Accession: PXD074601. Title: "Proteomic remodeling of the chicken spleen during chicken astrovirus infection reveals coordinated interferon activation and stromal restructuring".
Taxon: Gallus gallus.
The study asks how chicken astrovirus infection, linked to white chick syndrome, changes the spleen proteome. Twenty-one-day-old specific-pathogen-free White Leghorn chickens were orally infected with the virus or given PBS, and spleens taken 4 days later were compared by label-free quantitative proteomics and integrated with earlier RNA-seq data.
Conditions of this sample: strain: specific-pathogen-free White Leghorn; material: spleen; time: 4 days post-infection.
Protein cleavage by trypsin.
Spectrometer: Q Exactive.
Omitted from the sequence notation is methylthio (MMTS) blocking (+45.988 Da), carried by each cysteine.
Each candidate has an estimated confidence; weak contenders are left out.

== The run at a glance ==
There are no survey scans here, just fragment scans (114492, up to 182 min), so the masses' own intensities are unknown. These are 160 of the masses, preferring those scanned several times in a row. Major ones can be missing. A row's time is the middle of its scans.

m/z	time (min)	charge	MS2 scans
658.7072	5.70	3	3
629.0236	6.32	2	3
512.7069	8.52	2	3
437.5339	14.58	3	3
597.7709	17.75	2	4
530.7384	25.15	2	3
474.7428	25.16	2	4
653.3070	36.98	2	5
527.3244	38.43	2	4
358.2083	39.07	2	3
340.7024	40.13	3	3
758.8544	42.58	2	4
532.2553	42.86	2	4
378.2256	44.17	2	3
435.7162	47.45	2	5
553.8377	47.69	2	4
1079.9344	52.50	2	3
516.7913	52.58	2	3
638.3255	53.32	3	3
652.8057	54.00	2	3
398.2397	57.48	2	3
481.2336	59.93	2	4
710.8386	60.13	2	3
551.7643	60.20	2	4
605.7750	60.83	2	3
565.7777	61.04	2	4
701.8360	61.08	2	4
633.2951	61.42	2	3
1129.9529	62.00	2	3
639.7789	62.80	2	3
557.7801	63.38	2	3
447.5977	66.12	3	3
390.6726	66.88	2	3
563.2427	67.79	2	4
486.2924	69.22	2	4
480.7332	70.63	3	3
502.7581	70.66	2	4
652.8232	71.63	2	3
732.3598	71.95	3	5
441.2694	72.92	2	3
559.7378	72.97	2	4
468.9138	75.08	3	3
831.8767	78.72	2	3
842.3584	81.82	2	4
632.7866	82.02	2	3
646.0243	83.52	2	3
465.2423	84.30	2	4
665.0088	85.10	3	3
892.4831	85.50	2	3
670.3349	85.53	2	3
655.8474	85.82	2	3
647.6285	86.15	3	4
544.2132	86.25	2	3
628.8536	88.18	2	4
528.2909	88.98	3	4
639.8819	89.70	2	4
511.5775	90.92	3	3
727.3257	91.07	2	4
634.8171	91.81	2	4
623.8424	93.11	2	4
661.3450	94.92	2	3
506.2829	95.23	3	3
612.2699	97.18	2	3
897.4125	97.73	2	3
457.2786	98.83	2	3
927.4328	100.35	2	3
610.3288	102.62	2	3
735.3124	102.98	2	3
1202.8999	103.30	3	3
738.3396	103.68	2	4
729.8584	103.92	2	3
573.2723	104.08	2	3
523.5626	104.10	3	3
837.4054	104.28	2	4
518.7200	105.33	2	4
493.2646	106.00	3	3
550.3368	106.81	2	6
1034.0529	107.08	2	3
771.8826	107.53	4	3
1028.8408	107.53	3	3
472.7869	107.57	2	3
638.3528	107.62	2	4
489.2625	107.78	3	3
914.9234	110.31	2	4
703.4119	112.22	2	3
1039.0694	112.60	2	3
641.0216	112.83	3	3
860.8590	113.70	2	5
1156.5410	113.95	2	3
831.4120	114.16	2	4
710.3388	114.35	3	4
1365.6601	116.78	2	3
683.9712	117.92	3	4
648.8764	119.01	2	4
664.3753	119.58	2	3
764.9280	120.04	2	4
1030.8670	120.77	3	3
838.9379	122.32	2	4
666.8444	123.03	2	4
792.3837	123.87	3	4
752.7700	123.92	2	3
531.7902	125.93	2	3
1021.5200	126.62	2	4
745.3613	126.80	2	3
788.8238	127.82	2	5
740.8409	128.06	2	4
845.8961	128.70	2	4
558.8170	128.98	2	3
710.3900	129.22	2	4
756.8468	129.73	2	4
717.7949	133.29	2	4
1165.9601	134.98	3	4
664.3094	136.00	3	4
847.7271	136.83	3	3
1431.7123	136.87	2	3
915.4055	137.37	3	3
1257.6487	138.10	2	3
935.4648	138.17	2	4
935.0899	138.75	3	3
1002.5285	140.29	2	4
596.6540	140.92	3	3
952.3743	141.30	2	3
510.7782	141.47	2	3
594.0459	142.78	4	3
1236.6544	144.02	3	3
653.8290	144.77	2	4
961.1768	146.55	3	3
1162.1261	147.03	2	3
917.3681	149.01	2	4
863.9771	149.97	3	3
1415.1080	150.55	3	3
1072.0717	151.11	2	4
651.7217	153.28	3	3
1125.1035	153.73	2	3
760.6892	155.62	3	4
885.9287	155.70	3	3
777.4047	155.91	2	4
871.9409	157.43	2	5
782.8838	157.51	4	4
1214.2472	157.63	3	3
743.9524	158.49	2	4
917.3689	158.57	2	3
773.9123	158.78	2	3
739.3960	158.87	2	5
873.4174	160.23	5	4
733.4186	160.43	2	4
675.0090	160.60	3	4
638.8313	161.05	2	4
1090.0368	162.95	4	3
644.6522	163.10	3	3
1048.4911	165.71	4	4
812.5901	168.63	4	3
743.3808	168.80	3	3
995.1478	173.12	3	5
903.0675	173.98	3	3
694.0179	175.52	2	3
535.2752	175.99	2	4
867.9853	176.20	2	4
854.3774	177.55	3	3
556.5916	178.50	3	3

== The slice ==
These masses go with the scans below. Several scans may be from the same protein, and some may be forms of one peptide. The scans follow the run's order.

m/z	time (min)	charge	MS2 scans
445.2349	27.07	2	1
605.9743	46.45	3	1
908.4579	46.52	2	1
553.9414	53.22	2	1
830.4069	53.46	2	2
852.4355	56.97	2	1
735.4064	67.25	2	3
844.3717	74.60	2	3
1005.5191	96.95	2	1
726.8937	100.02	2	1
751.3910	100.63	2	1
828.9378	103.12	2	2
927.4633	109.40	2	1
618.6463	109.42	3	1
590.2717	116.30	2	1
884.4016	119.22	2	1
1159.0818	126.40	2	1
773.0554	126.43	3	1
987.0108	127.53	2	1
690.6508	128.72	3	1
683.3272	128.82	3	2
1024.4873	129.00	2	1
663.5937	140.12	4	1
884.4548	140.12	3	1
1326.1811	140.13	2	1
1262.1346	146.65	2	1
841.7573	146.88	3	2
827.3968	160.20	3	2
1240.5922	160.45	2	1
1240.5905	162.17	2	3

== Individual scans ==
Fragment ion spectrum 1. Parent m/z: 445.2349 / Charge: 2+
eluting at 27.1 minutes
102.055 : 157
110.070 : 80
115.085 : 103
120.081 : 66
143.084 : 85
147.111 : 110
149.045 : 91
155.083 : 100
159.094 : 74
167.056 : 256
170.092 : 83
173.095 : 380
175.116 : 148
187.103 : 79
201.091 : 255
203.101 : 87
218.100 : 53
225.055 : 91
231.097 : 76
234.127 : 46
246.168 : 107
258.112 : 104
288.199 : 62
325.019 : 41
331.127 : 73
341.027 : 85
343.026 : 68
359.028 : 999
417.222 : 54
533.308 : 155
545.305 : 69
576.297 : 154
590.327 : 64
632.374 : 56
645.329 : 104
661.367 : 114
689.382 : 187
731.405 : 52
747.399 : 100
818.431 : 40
Explained peaks: 102.06 -> Imm-E | 147.11 -> y1 | 173.10 -> a2 | 576.30 -> y5 | 689.38 -> y6 | 818.43 -> y7
Top hit: AELSNEVK (98%)
Source protein: Myosin-9 (MYH9, P14105)

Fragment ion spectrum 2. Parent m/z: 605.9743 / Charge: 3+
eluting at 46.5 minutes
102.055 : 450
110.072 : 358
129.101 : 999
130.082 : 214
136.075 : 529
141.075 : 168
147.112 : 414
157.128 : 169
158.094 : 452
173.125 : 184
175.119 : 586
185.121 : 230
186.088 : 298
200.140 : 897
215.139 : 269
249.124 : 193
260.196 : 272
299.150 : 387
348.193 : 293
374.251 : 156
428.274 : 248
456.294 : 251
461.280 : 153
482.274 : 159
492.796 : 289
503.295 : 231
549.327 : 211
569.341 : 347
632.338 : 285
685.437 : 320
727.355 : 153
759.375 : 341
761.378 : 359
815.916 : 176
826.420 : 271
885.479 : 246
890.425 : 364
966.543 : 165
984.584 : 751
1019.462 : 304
Explained peaks: 102.06 -> Imm-E | 158.09 -> a2 | 175.12 -> y1 | 186.09 -> b2 | 374.25 -> y3 | 503.30 -> y4 | 632.34 -> y5 | 759.38 -> y12^2 | 761.38 -> y6 | 815.92 -> y13^2 | 890.43 -> y7 | 1019.46 -> y8
Top hit: NALKEQLEEEEEAKR (99%)
Source protein: Myosin-9 (MYH9, P14105)

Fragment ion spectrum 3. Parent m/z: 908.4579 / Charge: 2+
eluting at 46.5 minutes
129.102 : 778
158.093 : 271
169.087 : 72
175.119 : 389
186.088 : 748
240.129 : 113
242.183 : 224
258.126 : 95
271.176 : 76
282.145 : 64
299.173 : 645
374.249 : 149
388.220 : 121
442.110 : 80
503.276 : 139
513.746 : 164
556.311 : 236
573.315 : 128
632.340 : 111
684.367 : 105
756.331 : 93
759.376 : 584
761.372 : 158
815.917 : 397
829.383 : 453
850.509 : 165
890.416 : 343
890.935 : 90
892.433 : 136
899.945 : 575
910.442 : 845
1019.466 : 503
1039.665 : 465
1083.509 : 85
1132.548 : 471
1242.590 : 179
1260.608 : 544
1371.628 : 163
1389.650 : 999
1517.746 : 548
The same neutral mass as scan 2, at another charge and at about the same time. The peaks in common include that scan's y1, y3, y5, y6, y7, y8, y12^2 and y13^2.
Explained peaks: 158.09 -> a2 | 175.12 -> y1 | 186.09 -> b2 | 271.18 -> a3 | 282.15 -> b3-17 | 299.17 -> b3 | 374.25 -> y3 | 556.31 -> b5 | 632.34 -> y5 | 684.37 -> b6 | 759.38 -> y12^2 | 761.37 -> y6 | 815.92 -> y13^2 | 890.42 -> y7 | 899.95 -> prec-17^2 | 1019.47 -> y8 | 1132.55 -> y9 | 1242.59 -> y10-18 | 1260.61 -> y10 | 1371.63 -> y11-18 | 1389.65 -> y11 | 1517.75 -> y12
Top hit: NALKEQLEEEEEAKR (99%)
Source protein: Myosin-9 (MYH9, P14105)

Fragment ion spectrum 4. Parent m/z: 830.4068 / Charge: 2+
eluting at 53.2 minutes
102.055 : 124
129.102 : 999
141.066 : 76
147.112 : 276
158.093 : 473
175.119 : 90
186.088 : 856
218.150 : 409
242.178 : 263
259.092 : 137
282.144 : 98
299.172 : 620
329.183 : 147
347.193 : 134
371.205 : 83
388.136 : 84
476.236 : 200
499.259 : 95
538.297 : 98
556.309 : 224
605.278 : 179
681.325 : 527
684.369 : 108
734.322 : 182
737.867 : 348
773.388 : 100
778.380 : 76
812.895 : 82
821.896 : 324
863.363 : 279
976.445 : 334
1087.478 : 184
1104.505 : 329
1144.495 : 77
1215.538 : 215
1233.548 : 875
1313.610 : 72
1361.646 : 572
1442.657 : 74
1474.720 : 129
Against scan 2, the neutral mass is about 156.10 Da lighter. The peaks in common include scan 2's b2. Shifted by that mass: that scan's y3 to 218.15 (y2 here), y4 to 347.19 (y3 here), y5 to 476.24 (y4 here), y6 to 605.28 (y5 here), y7 to 734.32 (y6 here).
Explained peaks: 102.06 -> Imm-E | 129.10 -> y1-18 | 147.11 -> y1 | 158.09 -> a2 | 186.09 -> b2 | 218.15 -> y2 | 259.09 -> internal EE | 282.14 -> b3-17 | 299.17 -> b3 | 329.18 -> y3-18 | 347.19 -> y3 | 388.14 -> internal EEE | 476.24 -> y4 | 538.30 -> b5-18 | 556.31 -> b5 | 605.28 -> y5 | 681.33 -> y11^2 | 684.37 -> b6 | 734.32 -> y6 | 737.87 -> y12^2 | 773.39 -> y13^2 | 821.90 -> prec-17^2 | 863.36 -> y7 | 976.45 -> y8 | 1087.48 -> y9-17 | 1104.51 -> y9 | 1215.54 -> y10-18 | 1233.55 -> y10 | 1361.65 -> y11 | 1442.66 -> b12 | 1474.72 -> y12
Top hit: NALKEQLEEEEEAK (99%)
Source protein: Myosin-9 (MYH9, P14105)

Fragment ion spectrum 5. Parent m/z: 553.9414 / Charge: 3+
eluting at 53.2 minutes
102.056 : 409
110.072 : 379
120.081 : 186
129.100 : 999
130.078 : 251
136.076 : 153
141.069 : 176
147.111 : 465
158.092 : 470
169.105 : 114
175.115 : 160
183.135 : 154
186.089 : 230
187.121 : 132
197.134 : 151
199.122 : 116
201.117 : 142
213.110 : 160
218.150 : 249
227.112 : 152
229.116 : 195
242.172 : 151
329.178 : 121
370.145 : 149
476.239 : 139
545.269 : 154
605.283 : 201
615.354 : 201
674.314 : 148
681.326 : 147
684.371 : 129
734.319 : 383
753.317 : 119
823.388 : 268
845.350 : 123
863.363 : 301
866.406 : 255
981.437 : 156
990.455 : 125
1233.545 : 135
The same neutral mass as scan 4, in a different charge state and at about the same time. The peaks in common include scan 4's y1, y2, y4, y5, y6, y7, y10 and y11^2.
Explained peaks: 102.06 -> Imm-E | 147.11 -> y1 | 158.09 -> a2 | 186.09 -> b2 | 218.15 -> y2 | 329.18 -> y3-18 | 476.24 -> y4 | 605.28 -> y5 | 681.33 -> y11^2 | 684.37 -> b6 | 734.32 -> y6 | 845.35 -> y7-18 | 863.36 -> y7 | 1233.55 -> y10
Top hit: NALKEQLEEEEEAK (99%)
Source protein: Myosin-9 (MYH9, P14105)

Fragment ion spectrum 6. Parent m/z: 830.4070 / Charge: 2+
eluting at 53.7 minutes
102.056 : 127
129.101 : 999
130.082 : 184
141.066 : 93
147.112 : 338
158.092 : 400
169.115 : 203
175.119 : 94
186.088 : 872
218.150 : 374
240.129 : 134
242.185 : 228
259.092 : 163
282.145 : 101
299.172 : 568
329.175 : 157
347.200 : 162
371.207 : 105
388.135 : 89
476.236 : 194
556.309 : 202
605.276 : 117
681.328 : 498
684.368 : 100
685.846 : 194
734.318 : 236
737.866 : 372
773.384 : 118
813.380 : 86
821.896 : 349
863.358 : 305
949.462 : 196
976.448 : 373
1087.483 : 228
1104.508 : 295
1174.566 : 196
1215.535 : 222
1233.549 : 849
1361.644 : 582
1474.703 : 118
The same precursor as scan 4. The peaks in common include scan 4's y7, y8, y9, y10, y11, y11^2, y12^2 and y13^2.
Explained peaks: 102.06 -> Imm-E | 129.10 -> y1-18 | 147.11 -> y1 | 158.09 -> a2 | 186.09 -> b2 | 218.15 -> y2 | 242.19 -> internal LK | 259.09 -> internal EE | 282.15 -> b3-17 | 299.17 -> b3 | 388.14 -> internal EEE | 476.24 -> y4 | 556.31 -> b5 | 605.28 -> y5 | 681.33 -> y11^2 | 684.37 -> b6 | 734.32 -> y6 | 737.87 -> y12^2 | 773.38 -> y13^2 | 821.90 -> prec-17^2 | 863.36 -> y7 | 976.45 -> y8 | 1087.48 -> y9-17 | 1104.51 -> y9 | 1215.54 -> y10-18 | 1233.55 -> y10 | 1361.64 -> y11
Top hit: NALKEQLEEEEEAK (99%)
Source protein: Myosin-9 (MYH9, P14105)

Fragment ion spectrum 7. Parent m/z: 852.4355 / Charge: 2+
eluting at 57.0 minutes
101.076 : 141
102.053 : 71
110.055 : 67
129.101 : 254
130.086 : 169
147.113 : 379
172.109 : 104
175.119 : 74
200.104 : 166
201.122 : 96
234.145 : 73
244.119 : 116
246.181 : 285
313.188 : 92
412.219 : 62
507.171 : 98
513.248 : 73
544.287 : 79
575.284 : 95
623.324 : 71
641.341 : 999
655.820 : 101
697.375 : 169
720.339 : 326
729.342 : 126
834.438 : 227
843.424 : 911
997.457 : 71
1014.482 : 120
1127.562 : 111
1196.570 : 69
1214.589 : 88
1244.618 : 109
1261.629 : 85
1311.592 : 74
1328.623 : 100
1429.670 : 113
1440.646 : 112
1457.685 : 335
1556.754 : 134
Explained peaks: 129.10 -> y1-18 | 130.09 -> y1-17 | 147.11 -> y1 | 172.11 -> a2 | 200.10 -> b2 | 201.12 -> internal LS | 246.18 -> y2 | 313.19 -> b3 | 655.82 -> b12-18^2 | 720.34 -> b13-18^2 | 729.34 -> b13^2 | 843.42 -> prec-17^2 | 997.46 -> b9-17 | 1014.48 -> b9 | 1127.56 -> b10 | 1196.57 -> b11-18 | 1214.59 -> b11 | 1244.62 -> y11-17 | 1261.63 -> y11 | 1311.59 -> b12-17 | 1328.62 -> b12 | 1440.65 -> b13-17 | 1457.69 -> b13 | 1556.75 -> b14
Top hit: QALESERAELSNEVK at M+1 (99%)
Source protein: Myosin-9 (MYH9, P14105)

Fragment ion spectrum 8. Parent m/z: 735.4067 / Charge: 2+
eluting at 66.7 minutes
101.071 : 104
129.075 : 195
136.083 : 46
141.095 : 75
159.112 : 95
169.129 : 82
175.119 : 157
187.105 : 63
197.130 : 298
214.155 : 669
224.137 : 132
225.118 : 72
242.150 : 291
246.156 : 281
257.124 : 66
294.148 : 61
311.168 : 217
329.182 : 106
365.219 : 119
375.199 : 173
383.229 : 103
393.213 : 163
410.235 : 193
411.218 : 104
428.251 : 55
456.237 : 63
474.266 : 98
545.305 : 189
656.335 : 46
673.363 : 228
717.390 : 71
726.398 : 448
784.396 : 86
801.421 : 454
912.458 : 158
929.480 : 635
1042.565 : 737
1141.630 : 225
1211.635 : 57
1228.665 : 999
Explained peaks: 101.07 -> a1 | 175.12 -> y1 | 214.16 -> a2 | 224.14 -> b2-18 | 242.15 -> b2 | 246.16 -> y2 | 257.12 -> internal QQ | 311.17 -> b3-18 | 329.18 -> b3 | 375.20 -> y3 | 428.25 -> b4 | 456.24 -> y8-18^2 | 474.27 -> y4 | 545.31 -> y5 | 656.34 -> y6-17 | 673.36 -> y6 | 726.40 -> prec-18^2 | 784.40 -> y7-17 | 801.42 -> y7 | 912.46 -> y8-17 | 929.48 -> y8 | 1042.57 -> y9 | 1141.63 -> y10 | 1211.64 -> y11-17 | 1228.67 -> y11
Top hit: QISVLQQQAVEAR (99%)
Source protein: Myosin-9 (MYH9, P14105)

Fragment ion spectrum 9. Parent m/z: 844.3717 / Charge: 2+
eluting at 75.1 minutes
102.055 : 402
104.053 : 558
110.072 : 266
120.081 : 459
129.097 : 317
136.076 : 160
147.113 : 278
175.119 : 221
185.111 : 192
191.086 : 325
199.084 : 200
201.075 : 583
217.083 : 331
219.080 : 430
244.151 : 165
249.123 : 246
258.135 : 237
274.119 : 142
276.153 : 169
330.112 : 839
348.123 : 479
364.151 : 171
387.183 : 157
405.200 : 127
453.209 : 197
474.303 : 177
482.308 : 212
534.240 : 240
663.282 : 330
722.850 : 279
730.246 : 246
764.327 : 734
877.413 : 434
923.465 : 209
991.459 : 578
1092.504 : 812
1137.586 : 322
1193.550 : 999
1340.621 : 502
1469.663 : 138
Explained peaks: 102.06 -> Imm-E | 104.05 -> Imm-M | 120.08 -> Imm-F | 147.11 -> y1 | 191.09 -> a2 | 217.08 -> internal SE | 219.08 -> b2 | 249.12 -> internal FT | 276.15 -> y2 | 330.11 -> b3-18 | 348.12 -> b3 | 364.15 -> internal SEF | 387.18 -> y3-18 | 405.20 -> y3 | 534.24 -> y4 | 663.28 -> y5 | 764.33 -> y6 | 877.41 -> y7 | 991.46 -> y8 | 1092.50 -> y9 | 1193.55 -> y10 | 1340.62 -> y11 | 1469.66 -> y12
Top hit: MSEFTTNLTEEEEK (99%)
Source protein: Myosin-9 (MYH9, P14105)

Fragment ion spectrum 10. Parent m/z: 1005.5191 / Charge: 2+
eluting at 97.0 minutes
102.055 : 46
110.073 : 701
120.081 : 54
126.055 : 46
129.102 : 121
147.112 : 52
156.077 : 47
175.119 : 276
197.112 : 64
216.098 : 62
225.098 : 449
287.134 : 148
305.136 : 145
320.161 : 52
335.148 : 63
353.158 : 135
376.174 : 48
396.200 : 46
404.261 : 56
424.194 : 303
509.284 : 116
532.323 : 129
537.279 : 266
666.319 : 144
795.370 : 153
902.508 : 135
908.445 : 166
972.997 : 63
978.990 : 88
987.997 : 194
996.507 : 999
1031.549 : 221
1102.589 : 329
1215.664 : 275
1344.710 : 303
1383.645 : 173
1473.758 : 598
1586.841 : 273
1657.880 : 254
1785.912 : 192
Explained peaks: 102.06 -> Imm-E | 110.07 -> Imm-H | 175.12 -> y1 | 216.10 -> internal SQ | 225.10 -> b2 | 287.13 -> internal SQA | 335.15 -> b3-18 | 353.16 -> b3 | 396.20 -> a4 | 404.26 -> y3 | 424.19 -> b4 | 509.28 -> a5 | 532.32 -> y4 | 537.28 -> b5 | 666.32 -> b6 | 795.37 -> b7 | 902.51 -> y7 | 908.45 -> b8 | 996.51 -> prec-18^2 | 1031.55 -> y8 | 1102.59 -> y9 | 1215.66 -> y10 | 1344.71 -> y11 | 1473.76 -> y12 | 1586.84 -> y13 | 1657.88 -> y14
Top hit: HSQAIEELAEQLEQTKR (98%)
Source protein: Myosin-9 (MYH9, P14105)

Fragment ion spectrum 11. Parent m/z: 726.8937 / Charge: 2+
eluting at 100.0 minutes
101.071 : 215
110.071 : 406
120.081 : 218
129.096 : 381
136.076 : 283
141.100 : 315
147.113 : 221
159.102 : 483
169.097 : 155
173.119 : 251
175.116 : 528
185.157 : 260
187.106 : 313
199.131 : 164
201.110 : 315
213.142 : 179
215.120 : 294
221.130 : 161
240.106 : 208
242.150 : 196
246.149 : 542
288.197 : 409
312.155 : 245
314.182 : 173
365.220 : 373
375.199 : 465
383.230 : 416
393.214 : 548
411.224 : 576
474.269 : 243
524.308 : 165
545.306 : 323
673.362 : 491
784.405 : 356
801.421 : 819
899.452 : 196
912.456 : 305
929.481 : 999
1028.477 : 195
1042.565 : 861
Relative to scan 8, this peptide measures about 17.03 Da lighter. Recurring here: that scan's y1, y3, y4, y5, y6, y7, y8 and y9. Moved by the same mass: that scan's b3 to 312.16, b4 to 411.22.
Explained peaks: 101.07 -> Imm-Q | 169.10 -> internal SV-18 | 175.12 -> y1 | 187.11 -> internal SV | 242.15 -> internal LQ | 312.16 -> b3 | 375.20 -> y3 | 383.23 -> a4 | 393.21 -> b4-18 | 411.22 -> b4 | 474.27 -> y4 | 524.31 -> b5 | 545.31 -> y5 | 673.36 -> y6 | 801.42 -> y7 | 912.46 -> y8-17 | 929.48 -> y8 | 1042.57 -> y9
Top hit: [Gln->pyro-Glu]-QISVLQQQAVEAR (99%)
Source protein: Myosin-9 (MYH9, P14105)

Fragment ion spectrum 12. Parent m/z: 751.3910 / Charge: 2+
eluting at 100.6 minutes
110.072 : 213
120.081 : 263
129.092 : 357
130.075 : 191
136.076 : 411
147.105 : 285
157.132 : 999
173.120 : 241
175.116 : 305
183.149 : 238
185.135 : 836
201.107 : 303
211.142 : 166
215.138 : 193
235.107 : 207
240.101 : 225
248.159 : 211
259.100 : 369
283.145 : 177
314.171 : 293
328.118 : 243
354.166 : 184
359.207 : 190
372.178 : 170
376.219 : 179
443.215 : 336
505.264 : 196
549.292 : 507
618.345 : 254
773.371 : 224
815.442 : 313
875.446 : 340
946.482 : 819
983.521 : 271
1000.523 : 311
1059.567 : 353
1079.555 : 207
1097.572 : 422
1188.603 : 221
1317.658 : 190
Explained peaks: 157.13 -> a2 | 248.16 -> y2 | 314.17 -> b3 | 354.17 -> internal IEE-18 | 372.18 -> internal IEE | 376.22 -> y3 | 443.22 -> b4 | 505.26 -> y4 | 618.35 -> y5 | 875.45 -> y7 | 946.48 -> y8 | 1059.57 -> y9 | 1188.60 -> y10 | 1317.66 -> y11
Top hit: AIEELAEQLEQTK (99%)
Source protein: Myosin-9 (MYH9, P14105)

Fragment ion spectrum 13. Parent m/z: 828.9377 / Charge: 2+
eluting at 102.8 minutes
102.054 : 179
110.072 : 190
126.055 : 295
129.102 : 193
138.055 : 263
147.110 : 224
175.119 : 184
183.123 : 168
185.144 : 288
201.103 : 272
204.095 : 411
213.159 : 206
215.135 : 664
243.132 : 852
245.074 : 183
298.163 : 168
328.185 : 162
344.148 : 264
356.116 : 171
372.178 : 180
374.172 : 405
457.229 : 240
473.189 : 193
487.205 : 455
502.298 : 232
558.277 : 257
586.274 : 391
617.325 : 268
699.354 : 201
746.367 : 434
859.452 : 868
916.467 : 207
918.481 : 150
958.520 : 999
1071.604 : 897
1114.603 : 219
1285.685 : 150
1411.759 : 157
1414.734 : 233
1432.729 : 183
Explained peaks: 102.05 -> Imm-E | 129.10 -> y1-18 | 147.11 -> y1 | 213.16 -> internal VI | 215.14 -> a2 | 243.13 -> b2 | 328.19 -> internal DVI | 372.18 -> b3 | 457.23 -> internal EDVI | 473.19 -> internal EEDV | 487.21 -> b4 | 502.30 -> y4 | 558.28 -> a5 | 586.27 -> b5 | 617.33 -> y5 | 699.35 -> b6 | 746.37 -> y6 | 859.45 -> y7 | 958.52 -> y8 | 1071.60 -> y9 | 1285.69 -> y11 | 1414.73 -> y12
Top hit: LEEDVIVLEDQNLK (99%)
Source protein: Myosin-9 (MYH9, P14105)

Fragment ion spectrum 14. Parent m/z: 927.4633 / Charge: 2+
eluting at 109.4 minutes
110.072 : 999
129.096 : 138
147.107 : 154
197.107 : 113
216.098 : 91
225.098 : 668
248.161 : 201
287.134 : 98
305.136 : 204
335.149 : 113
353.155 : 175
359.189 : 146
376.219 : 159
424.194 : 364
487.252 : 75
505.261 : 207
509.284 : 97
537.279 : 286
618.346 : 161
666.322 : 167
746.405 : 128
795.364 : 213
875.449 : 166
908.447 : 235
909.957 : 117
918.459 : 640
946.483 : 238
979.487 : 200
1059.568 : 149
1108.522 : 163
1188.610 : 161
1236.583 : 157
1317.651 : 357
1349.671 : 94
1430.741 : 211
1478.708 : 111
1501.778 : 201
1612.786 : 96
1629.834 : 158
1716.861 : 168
Relative to scan 10, this peptide measures about 156.11 Da lighter. Recurring here: scan 10's b2, b3, b4, b5, b6, b7 and b8. Shifted by that mass: scan 10's y4 to 376.22 (y3 here), y7 to 746.41 (y6 here), y8 to 875.45 (y7 here), y9 to 946.48 (y8 here), y10 to 1059.57 (y9 here).
Explained peaks: 110.07 -> Imm-H | 216.10 -> internal SQ | 225.10 -> b2 | 248.16 -> y2 | 287.13 -> internal SQA | 335.15 -> b3-18 | 353.16 -> b3 | 359.19 -> y3-17 | 376.22 -> y3 | 424.19 -> b4 | 487.25 -> y4-18 | 505.26 -> y4 | 509.28 -> a5 | 537.28 -> b5 | 618.35 -> y5 | 666.32 -> b6 | 746.41 -> y6 | 795.36 -> b7 | 875.45 -> y7 | 908.45 -> b8 | 918.46 -> prec-18^2 | 946.48 -> y8 | 979.49 -> b9 | 1059.57 -> y9 | 1108.52 -> b10 | 1188.61 -> y10 | 1236.58 -> b11 | 1317.65 -> y11 | 1349.67 -> b12 | 1430.74 -> y12 | 1478.71 -> b13 | 1501.78 -> y13 | 1629.83 -> y14 | 1716.86 -> y15
Top hit: HSQAIEELAEQLEQTK (99%)
Source protein: Myosin-9 (MYH9, P14105)

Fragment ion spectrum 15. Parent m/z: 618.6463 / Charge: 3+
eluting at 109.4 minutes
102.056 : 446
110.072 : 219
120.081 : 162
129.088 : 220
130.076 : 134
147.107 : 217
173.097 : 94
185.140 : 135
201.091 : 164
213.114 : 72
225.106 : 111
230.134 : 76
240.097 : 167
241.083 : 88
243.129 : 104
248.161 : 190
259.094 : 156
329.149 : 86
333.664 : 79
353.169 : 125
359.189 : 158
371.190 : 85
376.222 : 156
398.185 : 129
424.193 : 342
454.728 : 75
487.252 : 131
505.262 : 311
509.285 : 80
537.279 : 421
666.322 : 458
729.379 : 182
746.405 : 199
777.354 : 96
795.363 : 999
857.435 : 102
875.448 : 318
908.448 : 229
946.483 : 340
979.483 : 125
The same neutral mass as scan 14, in a different charge state and at about the same time. The peaks in common include that scan's b8, b9, y2, y3, y4, y6, y7 and y8.
Explained peaks: 102.06 -> Imm-E | 110.07 -> Imm-H | 241.08 -> internal EE-18 | 248.16 -> y2 | 259.09 -> internal EE | 333.66 -> b6^2 | 359.19 -> y3-17 | 371.19 -> internal EQL | 376.22 -> y3 | 398.19 -> b7^2 | 424.19 -> b4 | 454.73 -> b8^2 | 487.25 -> y4-18 | 505.26 -> y4 | 509.29 -> a5 | 537.28 -> b5 | 666.32 -> b6 | 729.38 -> y6-17 | 746.41 -> y6 | 777.35 -> b7-18 | 795.36 -> b7 | 857.44 -> y7-18 | 875.45 -> y7 | 908.45 -> b8 | 946.48 -> y8 | 979.48 -> b9
Top hit: HSQAIEELAEQLEQTK (99%)
Source protein: Myosin-9 (MYH9, P14105)

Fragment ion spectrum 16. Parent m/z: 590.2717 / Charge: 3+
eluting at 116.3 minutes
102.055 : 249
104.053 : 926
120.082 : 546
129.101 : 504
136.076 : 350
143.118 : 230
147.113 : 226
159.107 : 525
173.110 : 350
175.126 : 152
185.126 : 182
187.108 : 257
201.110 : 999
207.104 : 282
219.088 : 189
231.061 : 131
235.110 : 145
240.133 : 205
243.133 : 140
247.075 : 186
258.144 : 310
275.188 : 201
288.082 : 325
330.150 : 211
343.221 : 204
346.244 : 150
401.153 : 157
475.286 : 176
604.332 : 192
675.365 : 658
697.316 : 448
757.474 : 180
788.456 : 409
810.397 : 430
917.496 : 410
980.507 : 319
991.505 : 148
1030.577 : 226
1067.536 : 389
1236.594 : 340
Explained peaks: 102.06 -> Imm-E | 104.05 -> Imm-M | 129.10 -> y1-18 | 147.11 -> y1 | 247.08 -> b2 | 288.08 -> internal DDG | 346.24 -> y3 | 475.29 -> y4 | 604.33 -> y5 | 675.37 -> y6 | 788.46 -> y7 | 917.50 -> y8 | 1030.58 -> y9 | 1236.59 -> y11
Top hit: MDDGLGCLEIAEEAKK at M+1 (99%)
Source protein: Myosin-9 (MYH9, P14105)

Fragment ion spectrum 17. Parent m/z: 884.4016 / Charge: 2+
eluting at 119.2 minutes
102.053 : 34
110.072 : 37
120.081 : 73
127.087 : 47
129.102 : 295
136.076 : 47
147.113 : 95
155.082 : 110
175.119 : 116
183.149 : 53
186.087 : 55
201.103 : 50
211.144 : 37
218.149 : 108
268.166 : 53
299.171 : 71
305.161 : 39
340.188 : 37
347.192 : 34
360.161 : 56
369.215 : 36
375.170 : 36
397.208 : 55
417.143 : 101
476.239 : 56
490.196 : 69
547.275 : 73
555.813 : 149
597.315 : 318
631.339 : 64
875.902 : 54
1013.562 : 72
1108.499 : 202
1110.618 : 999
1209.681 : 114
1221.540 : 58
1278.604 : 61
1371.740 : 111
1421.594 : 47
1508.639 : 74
Explained peaks: 129.10 -> y1-18 | 147.11 -> y1 | 218.15 -> y2 | 347.19 -> y3 | 375.17 -> b3 | 476.24 -> y4 | 490.20 -> b4 | 547.28 -> y5 | 875.90 -> prec-17^2 | 1108.50 -> y10 | 1221.54 -> b11 | 1278.60 -> y12 | 1421.59 -> b13 | 1508.64 -> y14
Top hit: KMDDGLGCLEIAEEAK (99%)
Source protein: Myosin-9 (MYH9, P14105)

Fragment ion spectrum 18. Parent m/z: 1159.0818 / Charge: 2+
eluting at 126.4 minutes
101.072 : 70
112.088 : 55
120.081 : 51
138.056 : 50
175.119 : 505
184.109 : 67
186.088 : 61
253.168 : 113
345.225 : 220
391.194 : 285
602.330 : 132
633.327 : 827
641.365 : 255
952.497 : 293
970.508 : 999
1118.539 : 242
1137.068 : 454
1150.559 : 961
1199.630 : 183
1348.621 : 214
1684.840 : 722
Explained peaks: 101.07 -> Imm-Q | 112.09 -> Imm-R-17 | 175.12 -> y1 | 253.17 -> b2-17 | 391.19 -> y3 | 633.33 -> y5 | 641.37 -> b5 | 1118.54 -> y9 | 1150.56 -> prec-17^2 | 1199.63 -> b10 | 1348.62 -> y11 | 1684.84 -> b14
Top hit: IRELESQITELQEDLESER (90%)
Source protein: Myosin-9 (MYH9, P14105)

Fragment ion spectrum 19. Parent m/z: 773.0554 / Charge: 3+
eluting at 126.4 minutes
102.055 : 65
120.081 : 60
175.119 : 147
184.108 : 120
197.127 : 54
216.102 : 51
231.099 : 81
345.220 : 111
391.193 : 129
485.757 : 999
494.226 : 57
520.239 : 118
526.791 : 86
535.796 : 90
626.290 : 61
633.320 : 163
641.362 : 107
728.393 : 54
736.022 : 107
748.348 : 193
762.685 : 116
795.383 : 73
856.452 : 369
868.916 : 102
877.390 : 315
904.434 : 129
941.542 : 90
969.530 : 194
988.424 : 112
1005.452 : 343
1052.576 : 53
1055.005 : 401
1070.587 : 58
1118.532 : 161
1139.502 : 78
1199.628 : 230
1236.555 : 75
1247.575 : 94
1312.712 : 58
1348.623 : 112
The same neutral mass as scan 18, in a different charge state and at about the same time. The peaks in common include scan 18's b5, b10, y1, y3, y5, y9 and y11.
Explained peaks: 102.06 -> Imm-E | 175.12 -> y1 | 231.10 -> internal TE | 391.19 -> y3 | 494.23 -> y8-18^2 | 520.24 -> y4 | 526.79 -> b9-18^2 | 535.80 -> b9^2 | 633.32 -> y5 | 641.36 -> b5 | 728.39 -> b6 | 748.35 -> y6 | 795.38 -> y13^2 | 856.45 -> b7 | 877.39 -> y7 | 941.54 -> a8 | 969.53 -> b8 | 988.42 -> y8-17 | 1005.45 -> y8 | 1052.58 -> b9-18 | 1070.59 -> b9 | 1118.53 -> y9 | 1199.63 -> b10 | 1247.58 -> y10 | 1312.71 -> b11 | 1348.62 -> y11
Top hit: IRELESQITELQEDLESER (99%)
Source protein: Myosin-9 (MYH9, P14105)

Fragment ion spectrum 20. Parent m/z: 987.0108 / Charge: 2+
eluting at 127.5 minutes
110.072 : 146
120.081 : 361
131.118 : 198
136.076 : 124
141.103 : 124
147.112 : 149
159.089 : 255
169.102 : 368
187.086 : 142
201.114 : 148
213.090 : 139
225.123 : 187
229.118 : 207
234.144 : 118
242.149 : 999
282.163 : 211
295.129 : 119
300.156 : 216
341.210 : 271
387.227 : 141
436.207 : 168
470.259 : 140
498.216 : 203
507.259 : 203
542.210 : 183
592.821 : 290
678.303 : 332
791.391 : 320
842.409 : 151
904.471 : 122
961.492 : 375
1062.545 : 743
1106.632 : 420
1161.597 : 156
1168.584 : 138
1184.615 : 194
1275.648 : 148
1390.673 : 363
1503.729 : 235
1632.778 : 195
Explained peaks: 147.11 -> y1 | 225.12 -> b2-17 | 229.12 -> internal VE | 234.14 -> y2 | 242.15 -> b2 | 436.21 -> y4 | 470.26 -> b4 | 678.30 -> y6 | 791.39 -> y7 | 904.47 -> y8 | 961.49 -> y9 | 1062.55 -> y10 | 1161.60 -> y11 | 1275.65 -> y12 | 1390.67 -> y13
Top hit: LQVELDNVTGLLNQSDSK (99%)
Source protein: Myosin-9 (MYH9, P14105)

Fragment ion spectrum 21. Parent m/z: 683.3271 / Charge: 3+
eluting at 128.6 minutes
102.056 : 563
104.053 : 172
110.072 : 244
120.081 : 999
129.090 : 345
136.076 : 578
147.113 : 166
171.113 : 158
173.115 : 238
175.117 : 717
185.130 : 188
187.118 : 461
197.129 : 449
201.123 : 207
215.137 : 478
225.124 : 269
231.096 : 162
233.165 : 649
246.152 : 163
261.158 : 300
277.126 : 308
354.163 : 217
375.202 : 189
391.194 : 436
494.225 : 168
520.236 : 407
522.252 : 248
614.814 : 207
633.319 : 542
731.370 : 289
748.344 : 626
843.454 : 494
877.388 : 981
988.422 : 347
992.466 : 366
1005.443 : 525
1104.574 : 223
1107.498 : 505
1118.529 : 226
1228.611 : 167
Compared with scan 19, this peptide measures about 269.18 Da lighter. The peaks in common include that scan's y1, y3, y4, y5, y6, y7, y8 and y9.
Explained peaks: 102.06 -> a1 | 175.12 -> y1 | 215.14 -> a2 | 225.12 -> b2-18 | 231.10 -> internal TE | 354.16 -> b3-18 | 391.19 -> y3 | 494.23 -> y8-18^2 | 520.24 -> y4 | 633.32 -> y5 | 748.34 -> y6 | 877.39 -> y7 | 988.42 -> y8-17 | 1005.44 -> y8 | 1118.53 -> y9
Top hit: ELESQITELQEDLESER (99%)
Source protein: Myosin-9 (MYH9, P14105)

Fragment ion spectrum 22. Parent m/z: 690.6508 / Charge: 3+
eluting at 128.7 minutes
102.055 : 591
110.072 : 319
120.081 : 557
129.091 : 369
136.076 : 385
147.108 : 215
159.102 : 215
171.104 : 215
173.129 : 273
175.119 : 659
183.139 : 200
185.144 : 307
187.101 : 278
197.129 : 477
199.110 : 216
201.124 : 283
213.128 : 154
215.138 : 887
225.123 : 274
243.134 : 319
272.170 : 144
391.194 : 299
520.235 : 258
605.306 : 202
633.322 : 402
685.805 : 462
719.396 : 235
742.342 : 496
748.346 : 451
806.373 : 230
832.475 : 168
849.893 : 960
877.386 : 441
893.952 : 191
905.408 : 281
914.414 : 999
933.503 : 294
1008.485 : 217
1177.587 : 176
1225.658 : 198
Relative to scan 21, the neutral mass is about 21.97 Da heavier. The peaks in common include scan 21's y1, y3, y4, y5, y6 and y7.
Explained peaks: 102.06 -> a1 | 175.12 -> y1 | 215.14 -> a2 | 225.12 -> b2-18 | 243.13 -> b2 | 391.19 -> y3 | 520.24 -> y4 | 633.32 -> y5 | 685.81 -> y11^2 | 742.34 -> y12^2 | 748.35 -> y6 | 806.37 -> y13^2 | 849.89 -> y14^2 | 877.39 -> y7 | 905.41 -> y15-18^2 | 914.41 -> y15^2
Top hit: ELESQITELQEDLESER, carrying a sodium ion in place of a proton (+21.982 Da) at an undetermined site (90%)
Source protein: Myosin-9 (MYH9, P14105)

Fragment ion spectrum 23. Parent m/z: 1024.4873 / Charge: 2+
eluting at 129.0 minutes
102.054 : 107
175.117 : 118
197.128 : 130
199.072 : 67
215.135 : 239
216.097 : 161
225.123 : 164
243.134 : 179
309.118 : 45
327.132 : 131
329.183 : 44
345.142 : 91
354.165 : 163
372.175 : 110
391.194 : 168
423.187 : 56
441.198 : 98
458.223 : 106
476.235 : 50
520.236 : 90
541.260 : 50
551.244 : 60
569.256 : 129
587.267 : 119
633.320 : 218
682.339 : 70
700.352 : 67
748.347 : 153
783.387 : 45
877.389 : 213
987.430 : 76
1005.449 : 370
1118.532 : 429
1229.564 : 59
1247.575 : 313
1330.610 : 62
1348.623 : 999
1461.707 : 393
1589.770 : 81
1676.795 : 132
The same neutral mass as scan 21, at another charge and at about the same time. The peaks in common include scan 21's y1, y3, y4, y5, y6, y7, y8 and y9.
Explained peaks: 102.05 -> a1 | 175.12 -> y1 | 216.10 -> internal SQ | 225.12 -> b2-18 | 243.13 -> b2 | 327.13 -> internal ESQ-18 | 329.18 -> internal SQI | 345.14 -> internal ESQ | 354.17 -> b3-18 | 372.18 -> b3 | 391.19 -> y3 | 441.20 -> b4-18 | 458.22 -> internal LESQ | 520.24 -> y4 | 569.26 -> b5-18 | 587.27 -> b5 | 633.32 -> y5 | 682.34 -> b6-18 | 700.35 -> b6 | 748.35 -> y6 | 783.39 -> b7-18 | 877.39 -> y7 | 987.43 -> y8-18 | 1005.45 -> y8 | 1118.53 -> y9 | 1229.56 -> y10-18 | 1247.58 -> y10 | 1330.61 -> y11-18 | 1348.62 -> y11 | 1461.71 -> y12 | 1589.77 -> y13 | 1676.80 -> y14
Top hit: ELESQITELQEDLESER (99%)
Source protein: Myosin-9 (MYH9, P14105)

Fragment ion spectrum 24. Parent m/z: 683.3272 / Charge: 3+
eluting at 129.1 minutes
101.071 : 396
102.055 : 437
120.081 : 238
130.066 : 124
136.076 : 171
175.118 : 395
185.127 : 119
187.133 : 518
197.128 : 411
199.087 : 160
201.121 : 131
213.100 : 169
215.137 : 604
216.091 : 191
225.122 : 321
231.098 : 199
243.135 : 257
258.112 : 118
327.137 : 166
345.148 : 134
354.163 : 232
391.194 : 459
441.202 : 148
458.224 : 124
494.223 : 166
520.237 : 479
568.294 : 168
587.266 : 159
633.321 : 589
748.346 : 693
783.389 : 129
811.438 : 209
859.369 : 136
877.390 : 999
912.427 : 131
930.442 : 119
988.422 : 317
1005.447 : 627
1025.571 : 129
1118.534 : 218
Same neutral mass as scan 23, at another charge and at about the same time. The peaks in common include scan 23's y1, y3, y4, y5, y6, y7, y8 and y9.
Explained peaks: 101.07 -> Imm-Q | 102.06 -> a1 | 175.12 -> y1 | 215.14 -> a2 | 225.12 -> b2-18 | 231.10 -> internal TE | 243.14 -> b2 | 354.16 -> b3-18 | 391.19 -> y3 | 441.20 -> b4-18 | 458.22 -> internal LESQ | 494.22 -> y8-18^2 | 520.24 -> y4 | 587.27 -> b5 | 633.32 -> y5 | 748.35 -> y6 | 783.39 -> b7-18 | 877.39 -> y7 | 912.43 -> b8-18 | 930.44 -> b8 | 988.42 -> y8-17 | 1005.45 -> y8 | 1118.53 -> y9
Top hit: ELESQITELQEDLESER (99%)
Source protein: Myosin-9 (MYH9, P14105)

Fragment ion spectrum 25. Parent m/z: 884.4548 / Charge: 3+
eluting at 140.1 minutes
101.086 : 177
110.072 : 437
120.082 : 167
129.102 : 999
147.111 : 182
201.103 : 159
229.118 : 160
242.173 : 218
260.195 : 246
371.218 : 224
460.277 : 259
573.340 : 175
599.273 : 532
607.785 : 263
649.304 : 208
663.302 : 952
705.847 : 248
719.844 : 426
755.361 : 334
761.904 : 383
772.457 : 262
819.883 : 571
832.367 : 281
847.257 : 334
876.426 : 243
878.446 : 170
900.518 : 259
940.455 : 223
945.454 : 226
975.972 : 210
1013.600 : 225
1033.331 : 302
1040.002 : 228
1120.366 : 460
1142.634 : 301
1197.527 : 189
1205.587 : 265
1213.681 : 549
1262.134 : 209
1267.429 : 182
Explained peaks: 110.07 -> Imm-H | 129.10 -> y1-18 | 147.11 -> y1 | 260.20 -> y2 | 460.28 -> y4 | 599.27 -> b11^2 | 663.30 -> b12^2 | 719.84 -> b13^2 | 755.36 -> b14^2 | 772.46 -> y7 | 819.88 -> b15^2 | 832.37 -> b8 | 876.43 -> b16^2 | 878.45 -> prec-18^3 | 900.52 -> y8 | 940.46 -> b17^2 | 945.45 -> b9 | 975.97 -> b18^2 | 1013.60 -> y9 | 1040.00 -> b19^2 | 1142.63 -> y10 | 1197.53 -> b11 | 1205.59 -> y22^2 | 1213.68 -> y11 | 1262.13 -> y23^2
Top hit: KLEGDSSDLHDQIAELQAQIAELK (99%)
Source protein: Myosin-9 (MYH9, P14105)
Probably mixed in: LDVGNFSWGSECCTR, charge 2, m/z 883.34; its peaks: 229.12 -> b2 | 847.26 -> y7 | 1033.33 -> y8 | 1120.37 -> y9 | 1267.43 -> y10

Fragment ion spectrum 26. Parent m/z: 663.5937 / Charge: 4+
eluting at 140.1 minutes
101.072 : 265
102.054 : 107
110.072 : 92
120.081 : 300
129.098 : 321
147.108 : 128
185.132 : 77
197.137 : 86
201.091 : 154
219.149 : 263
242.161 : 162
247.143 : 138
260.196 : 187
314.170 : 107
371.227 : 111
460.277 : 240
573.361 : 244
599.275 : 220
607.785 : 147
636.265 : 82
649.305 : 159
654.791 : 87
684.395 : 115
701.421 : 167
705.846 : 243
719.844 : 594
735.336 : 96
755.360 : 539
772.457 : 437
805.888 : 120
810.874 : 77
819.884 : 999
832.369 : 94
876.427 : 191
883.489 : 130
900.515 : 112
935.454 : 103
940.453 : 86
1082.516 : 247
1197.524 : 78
Same neutral mass as scan 25, at another charge and at about the same time. The peaks in common include scan 25's b14^2, b15^2, b16^2, b17^2, y2, y4, y7 and y8.
Explained peaks: 101.07 -> Imm-Q | 102.05 -> Imm-E | 110.07 -> Imm-H | 260.20 -> y2 | 314.17 -> internal IAE | 371.23 -> b3 | 460.28 -> y4 | 573.36 -> y5 | 599.28 -> b11^2 | 654.79 -> b12-17^2 | 684.40 -> y6-17 | 701.42 -> y6 | 719.84 -> b13^2 | 755.36 -> b14^2 | 772.46 -> y7 | 810.87 -> b15-18^2 | 819.88 -> b15^2 | 832.37 -> b8 | 876.43 -> b16^2 | 883.49 -> y8-17 | 900.52 -> y8 | 940.45 -> b17^2 | 1082.52 -> b10
Top hit: KLEGDSSDLHDQIAELQAQIAELK (99%)
Source protein: Myosin-9 (MYH9, P14105)

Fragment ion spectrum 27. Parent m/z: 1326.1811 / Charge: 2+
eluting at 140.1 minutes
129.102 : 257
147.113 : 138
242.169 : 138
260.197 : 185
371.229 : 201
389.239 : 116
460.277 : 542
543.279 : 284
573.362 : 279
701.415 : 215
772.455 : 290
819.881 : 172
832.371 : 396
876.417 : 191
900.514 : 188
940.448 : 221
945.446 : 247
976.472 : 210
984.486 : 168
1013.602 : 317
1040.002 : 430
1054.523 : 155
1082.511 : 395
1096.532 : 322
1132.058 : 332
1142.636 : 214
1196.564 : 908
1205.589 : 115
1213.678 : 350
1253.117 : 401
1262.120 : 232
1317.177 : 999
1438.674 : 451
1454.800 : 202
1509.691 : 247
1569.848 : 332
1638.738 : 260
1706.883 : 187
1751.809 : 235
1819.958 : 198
The same neutral mass as scan 26, at another charge and at about the same time. The peaks in common include scan 26's b16^2, b17^2, y2, y4, y5, y6, y7 and y8.
Explained peaks: 129.10 -> y1-18 | 147.11 -> y1 | 260.20 -> y2 | 371.23 -> b3 | 389.24 -> y3 | 460.28 -> y4 | 543.28 -> b5 | 573.36 -> y5 | 701.42 -> y6 | 772.46 -> y7 | 819.88 -> b15^2 | 832.37 -> b8 | 876.42 -> b16^2 | 900.51 -> y8 | 940.45 -> b17^2 | 945.45 -> b9 | 1013.60 -> y9 | 1040.00 -> b19^2 | 1082.51 -> b10 | 1096.53 -> b20^2 | 1132.06 -> b21^2 | 1142.64 -> y10 | 1196.56 -> b22^2 | 1205.59 -> y22^2 | 1213.68 -> y11 | 1253.12 -> b23^2 | 1262.12 -> y23^2 | 1317.18 -> prec-18^2 | 1438.67 -> b13 | 1454.80 -> y13 | 1509.69 -> b14 | 1569.85 -> y14 | 1638.74 -> b15 | 1706.88 -> y15 | 1819.96 -> y16
Top hit: KLEGDSSDLHDQIAELQAQIAELK (99%)
Source protein: Myosin-9 (MYH9, P14105)

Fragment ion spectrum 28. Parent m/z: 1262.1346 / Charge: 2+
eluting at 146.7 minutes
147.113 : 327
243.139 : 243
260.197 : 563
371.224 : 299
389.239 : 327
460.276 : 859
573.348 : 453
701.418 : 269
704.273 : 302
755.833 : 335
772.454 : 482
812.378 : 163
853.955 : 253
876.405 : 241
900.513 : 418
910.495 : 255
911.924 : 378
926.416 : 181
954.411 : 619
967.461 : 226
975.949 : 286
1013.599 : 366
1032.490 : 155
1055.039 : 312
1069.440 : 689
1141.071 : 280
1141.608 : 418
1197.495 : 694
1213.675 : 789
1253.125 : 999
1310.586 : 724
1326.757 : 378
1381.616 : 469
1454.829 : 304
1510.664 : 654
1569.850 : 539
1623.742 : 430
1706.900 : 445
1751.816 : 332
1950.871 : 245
Against scan 25, this peptide measures about 128.09 Da lighter. Recurring here: that scan's y1, y2, y4, y7, y8, y9 and y11. Shifted by that mass, divided by the ion's charge: scan 25's b8 to 704.27 (b7 here), b11 to 1069.44 (b10 here), b15^2 to 755.83 (b14^2 here), b16^2 to 812.38 (b15^2 here), b17^2 to 876.41 (b16^2 here).
Explained peaks: 147.11 -> y1 | 260.20 -> y2 | 371.22 -> y3-18 | 389.24 -> y3 | 460.28 -> y4 | 701.42 -> y6 | 704.27 -> b7 | 755.83 -> b14^2 | 772.45 -> y7 | 812.38 -> b15^2 | 853.96 -> y15^2 | 876.41 -> b16^2 | 900.51 -> y8 | 910.50 -> y16^2 | 911.92 -> b17^2 | 926.42 -> a9 | 954.41 -> b9 | 975.95 -> b18^2 | 1013.60 -> y9 | 1032.49 -> b19^2 | 1055.04 -> y19^2 | 1069.44 -> b10 | 1141.07 -> y21^2 | 1197.50 -> b11 | 1213.68 -> y11 | 1253.13 -> prec-18^2 | 1310.59 -> b12 | 1326.76 -> y12 | 1381.62 -> b13 | 1454.83 -> y13 | 1510.66 -> b14 | 1569.85 -> y14 | 1623.74 -> b15 | 1706.90 -> y15 | 1751.82 -> b16
Top hit: LEGDSSDLHDQIAELQAQIAELK (99%)
Source protein: Myosin-9 (MYH9, P14105)

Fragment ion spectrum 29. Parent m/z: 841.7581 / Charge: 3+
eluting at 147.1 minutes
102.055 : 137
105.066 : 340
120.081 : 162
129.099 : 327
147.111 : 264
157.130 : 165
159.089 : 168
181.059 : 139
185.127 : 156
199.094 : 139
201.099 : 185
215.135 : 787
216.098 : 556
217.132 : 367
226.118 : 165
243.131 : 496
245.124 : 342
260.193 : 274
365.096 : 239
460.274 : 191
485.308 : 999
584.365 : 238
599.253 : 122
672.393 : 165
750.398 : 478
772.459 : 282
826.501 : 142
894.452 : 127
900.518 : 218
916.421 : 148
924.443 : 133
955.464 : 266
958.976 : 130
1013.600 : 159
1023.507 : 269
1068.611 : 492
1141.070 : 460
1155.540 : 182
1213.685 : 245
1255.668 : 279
Same neutral mass as scan 28, at another charge and at about the same time. Shared peaks include that scan's y1, y2, y4, y7, y8, y9, y11 and y21^2.
Explained peaks: 102.06 -> Imm-E | 147.11 -> y1 | 215.14 -> a2 | 243.13 -> b2 | 260.19 -> y2 | 460.27 -> y4 | 599.25 -> b11^2 | 772.46 -> y7 | 900.52 -> y8 | 1013.60 -> y9 | 1023.51 -> b19-18^2 | 1141.07 -> y21^2 | 1213.69 -> y11
Top hit: LEGDSSDLHDQIAELQAQIAELK (90%)
Source protein: Myosin-9 (MYH9, P14105)

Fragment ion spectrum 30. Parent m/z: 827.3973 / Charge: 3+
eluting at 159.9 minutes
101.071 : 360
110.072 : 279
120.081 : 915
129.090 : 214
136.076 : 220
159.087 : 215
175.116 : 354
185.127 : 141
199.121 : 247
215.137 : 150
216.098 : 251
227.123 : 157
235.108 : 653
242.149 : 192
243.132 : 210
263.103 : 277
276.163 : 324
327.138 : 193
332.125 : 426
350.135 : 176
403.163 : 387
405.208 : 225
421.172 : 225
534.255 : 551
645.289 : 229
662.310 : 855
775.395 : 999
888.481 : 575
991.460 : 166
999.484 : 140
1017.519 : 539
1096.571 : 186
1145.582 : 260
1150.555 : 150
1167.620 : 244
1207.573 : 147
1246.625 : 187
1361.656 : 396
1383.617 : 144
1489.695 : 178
Explained peaks: 101.07 -> Imm-Q | 120.08 -> Imm-F | 175.12 -> y1 | 185.13 -> internal AL | 215.14 -> internal LE-28 | 216.10 -> internal SQ | 235.11 -> a2 | 242.15 -> internal QL | 243.13 -> internal LE | 263.10 -> b2 | 276.16 -> y2 | 332.13 -> b3-18 | 350.14 -> b3 | 403.16 -> b4-18 | 405.21 -> y3 | 421.17 -> b4 | 534.26 -> b5 | 645.29 -> b6-18 | 662.31 -> y5 | 775.40 -> y6 | 888.48 -> y7 | 991.46 -> b9 | 1017.52 -> y8 | 1145.58 -> y9 | 1246.63 -> y10 | 1361.66 -> y11 | 1489.70 -> y12
Top hit: DFSALESQLQDTQELLQEETR (99%)
Source protein: Myosin-9 (MYH9, P14105)

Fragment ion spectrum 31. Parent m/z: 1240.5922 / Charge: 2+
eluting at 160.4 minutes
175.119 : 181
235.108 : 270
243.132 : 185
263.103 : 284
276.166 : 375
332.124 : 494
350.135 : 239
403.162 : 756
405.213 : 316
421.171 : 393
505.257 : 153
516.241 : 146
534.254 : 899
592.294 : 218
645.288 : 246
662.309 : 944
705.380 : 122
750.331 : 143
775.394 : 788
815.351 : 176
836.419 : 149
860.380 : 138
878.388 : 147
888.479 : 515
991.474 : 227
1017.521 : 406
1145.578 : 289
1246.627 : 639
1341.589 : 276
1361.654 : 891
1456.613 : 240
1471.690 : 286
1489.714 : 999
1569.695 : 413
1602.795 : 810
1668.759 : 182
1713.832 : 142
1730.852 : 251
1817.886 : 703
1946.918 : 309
The same neutral mass as scan 30, at another charge. Recurring here: scan 30's y5, y6, y7, y8, y9, y10, y11 and y12.
Explained peaks: 175.12 -> y1 | 235.11 -> a2 | 243.13 -> internal LE | 263.10 -> b2 | 276.17 -> y2 | 332.12 -> b3-18 | 350.14 -> b3 | 403.16 -> b4-18 | 405.21 -> y3 | 421.17 -> b4 | 516.24 -> b5-18 | 534.25 -> b5 | 645.29 -> b6-18 | 662.31 -> y5 | 750.33 -> b7 | 775.39 -> y6 | 860.38 -> b8-18 | 878.39 -> b8 | 888.48 -> y7 | 991.47 -> b9 | 1017.52 -> y8 | 1145.58 -> y9 | 1246.63 -> y10 | 1361.65 -> y11 | 1471.69 -> y12-18 | 1489.71 -> y12 | 1602.80 -> y13 | 1713.83 -> y14-17 | 1730.85 -> y14 | 1817.89 -> y15 | 1946.92 -> b17
Top hit: DFSALESQLQDTQELLQEETR (99%)
Source protein: Myosin-9 (MYH9, P14105)

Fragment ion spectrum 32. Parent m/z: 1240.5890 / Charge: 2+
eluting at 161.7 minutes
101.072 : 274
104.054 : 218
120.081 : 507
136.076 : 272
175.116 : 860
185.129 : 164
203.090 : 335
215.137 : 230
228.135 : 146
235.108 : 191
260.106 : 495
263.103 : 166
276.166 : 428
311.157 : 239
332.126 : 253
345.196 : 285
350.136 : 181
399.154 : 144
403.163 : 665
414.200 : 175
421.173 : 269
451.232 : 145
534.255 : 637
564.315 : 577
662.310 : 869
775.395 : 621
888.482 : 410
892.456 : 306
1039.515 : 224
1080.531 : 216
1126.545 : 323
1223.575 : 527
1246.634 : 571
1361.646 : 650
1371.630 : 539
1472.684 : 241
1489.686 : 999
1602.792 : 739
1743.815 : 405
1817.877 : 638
The same precursor as scan 31. Shared peaks include scan 31's y5, y6, y7, y10, y11, y12, y13 and y15.
Explained peaks: 101.07 -> Imm-Q | 120.08 -> Imm-F | 175.12 -> y1 | 185.13 -> internal AL | 235.11 -> a2 | 263.10 -> b2 | 276.17 -> y2 | 332.13 -> b3-18 | 350.14 -> b3 | 403.16 -> b4-18 | 421.17 -> b4 | 534.26 -> b5 | 662.31 -> y5 | 775.40 -> y6 | 888.48 -> y7 | 1246.63 -> y10 | 1361.65 -> y11 | 1472.68 -> y12-17 | 1489.69 -> y12 | 1602.79 -> y13 | 1817.88 -> y15
Top hit: DFSALESQLQDTQELLQEETR (99%)
Source protein: Myosin-9 (MYH9, P14105)

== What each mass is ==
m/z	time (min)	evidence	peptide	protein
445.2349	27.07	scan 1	AELSNEVK	MYH9
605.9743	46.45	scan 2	NALKEQLEEEEEAKR	MYH9
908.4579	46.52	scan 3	NALKEQLEEEEEAKR	MYH9
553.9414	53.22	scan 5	NALKEQLEEEEEAK	MYH9
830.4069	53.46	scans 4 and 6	NALKEQLEEEEEAK	MYH9
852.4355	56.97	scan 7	QALESERAELSNEVK at M+1	MYH9
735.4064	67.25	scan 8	QISVLQQQAVEAR	MYH9
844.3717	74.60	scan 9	MSEFTTNLTEEEEK	MYH9
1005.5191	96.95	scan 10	HSQAIEELAEQLEQTKR	MYH9
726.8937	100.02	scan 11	[Gln->pyro-Glu]-QISVLQQQAVEAR	MYH9
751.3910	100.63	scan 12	AIEELAEQLEQTK	MYH9
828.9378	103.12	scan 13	LEEDVIVLEDQNLK	MYH9
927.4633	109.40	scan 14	HSQAIEELAEQLEQTK	MYH9
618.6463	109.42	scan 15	HSQAIEELAEQLEQTK	MYH9
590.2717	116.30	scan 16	MDDGLGCLEIAEEAKK at M+1	MYH9
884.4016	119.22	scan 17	KMDDGLGCLEIAEEAK	MYH9
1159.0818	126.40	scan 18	IRELESQITELQEDLESER	MYH9
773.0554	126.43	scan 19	IRELESQITELQEDLESER	MYH9
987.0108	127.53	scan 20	LQVELDNVTGLLNQSDSK	MYH9
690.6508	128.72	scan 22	ELESQITELQEDLESER + a sodium ion in place of a proton (+21.982 Da) (site open)	MYH9
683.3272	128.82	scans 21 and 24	ELESQITELQEDLESER	MYH9
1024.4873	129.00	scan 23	ELESQITELQEDLESER	MYH9
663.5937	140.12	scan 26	KLEGDSSDLHDQIAELQAQIAELK	MYH9
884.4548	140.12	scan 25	KLEGDSSDLHDQIAELQAQIAELK	MYH9
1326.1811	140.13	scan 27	KLEGDSSDLHDQIAELQAQIAELK	MYH9
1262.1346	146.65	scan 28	LEGDSSDLHDQIAELQAQIAELK	MYH9
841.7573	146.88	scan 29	LEGDSSDLHDQIAELQAQIAELK	MYH9
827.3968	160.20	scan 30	DFSALESQLQDTQELLQEETR	MYH9
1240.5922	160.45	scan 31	DFSALESQLQDTQELLQEETR	MYH9
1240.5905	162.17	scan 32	DFSALESQLQDTQELLQEETR	MYH9

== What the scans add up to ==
- Scans 1, 2, 3, 4, 5, 6, 7, 8, 9, 10, 11, 12, 13, 14, 15, 16, 17, 18, 19, 20, 21, 22, 23, 24, 25, 26, 27, 28, 29, 30, 31 and 32: 18 peptides of Myosin-9 (MYH9, P14105). These scans cover residues 976-989, 1001-1014, 1052-1075, 1106-1124, 1194-1210, 1220-1234, 1278-1295, 1302-1322, 1339-1353, 1358-1370 and 1372-1388 of its 1959 residues.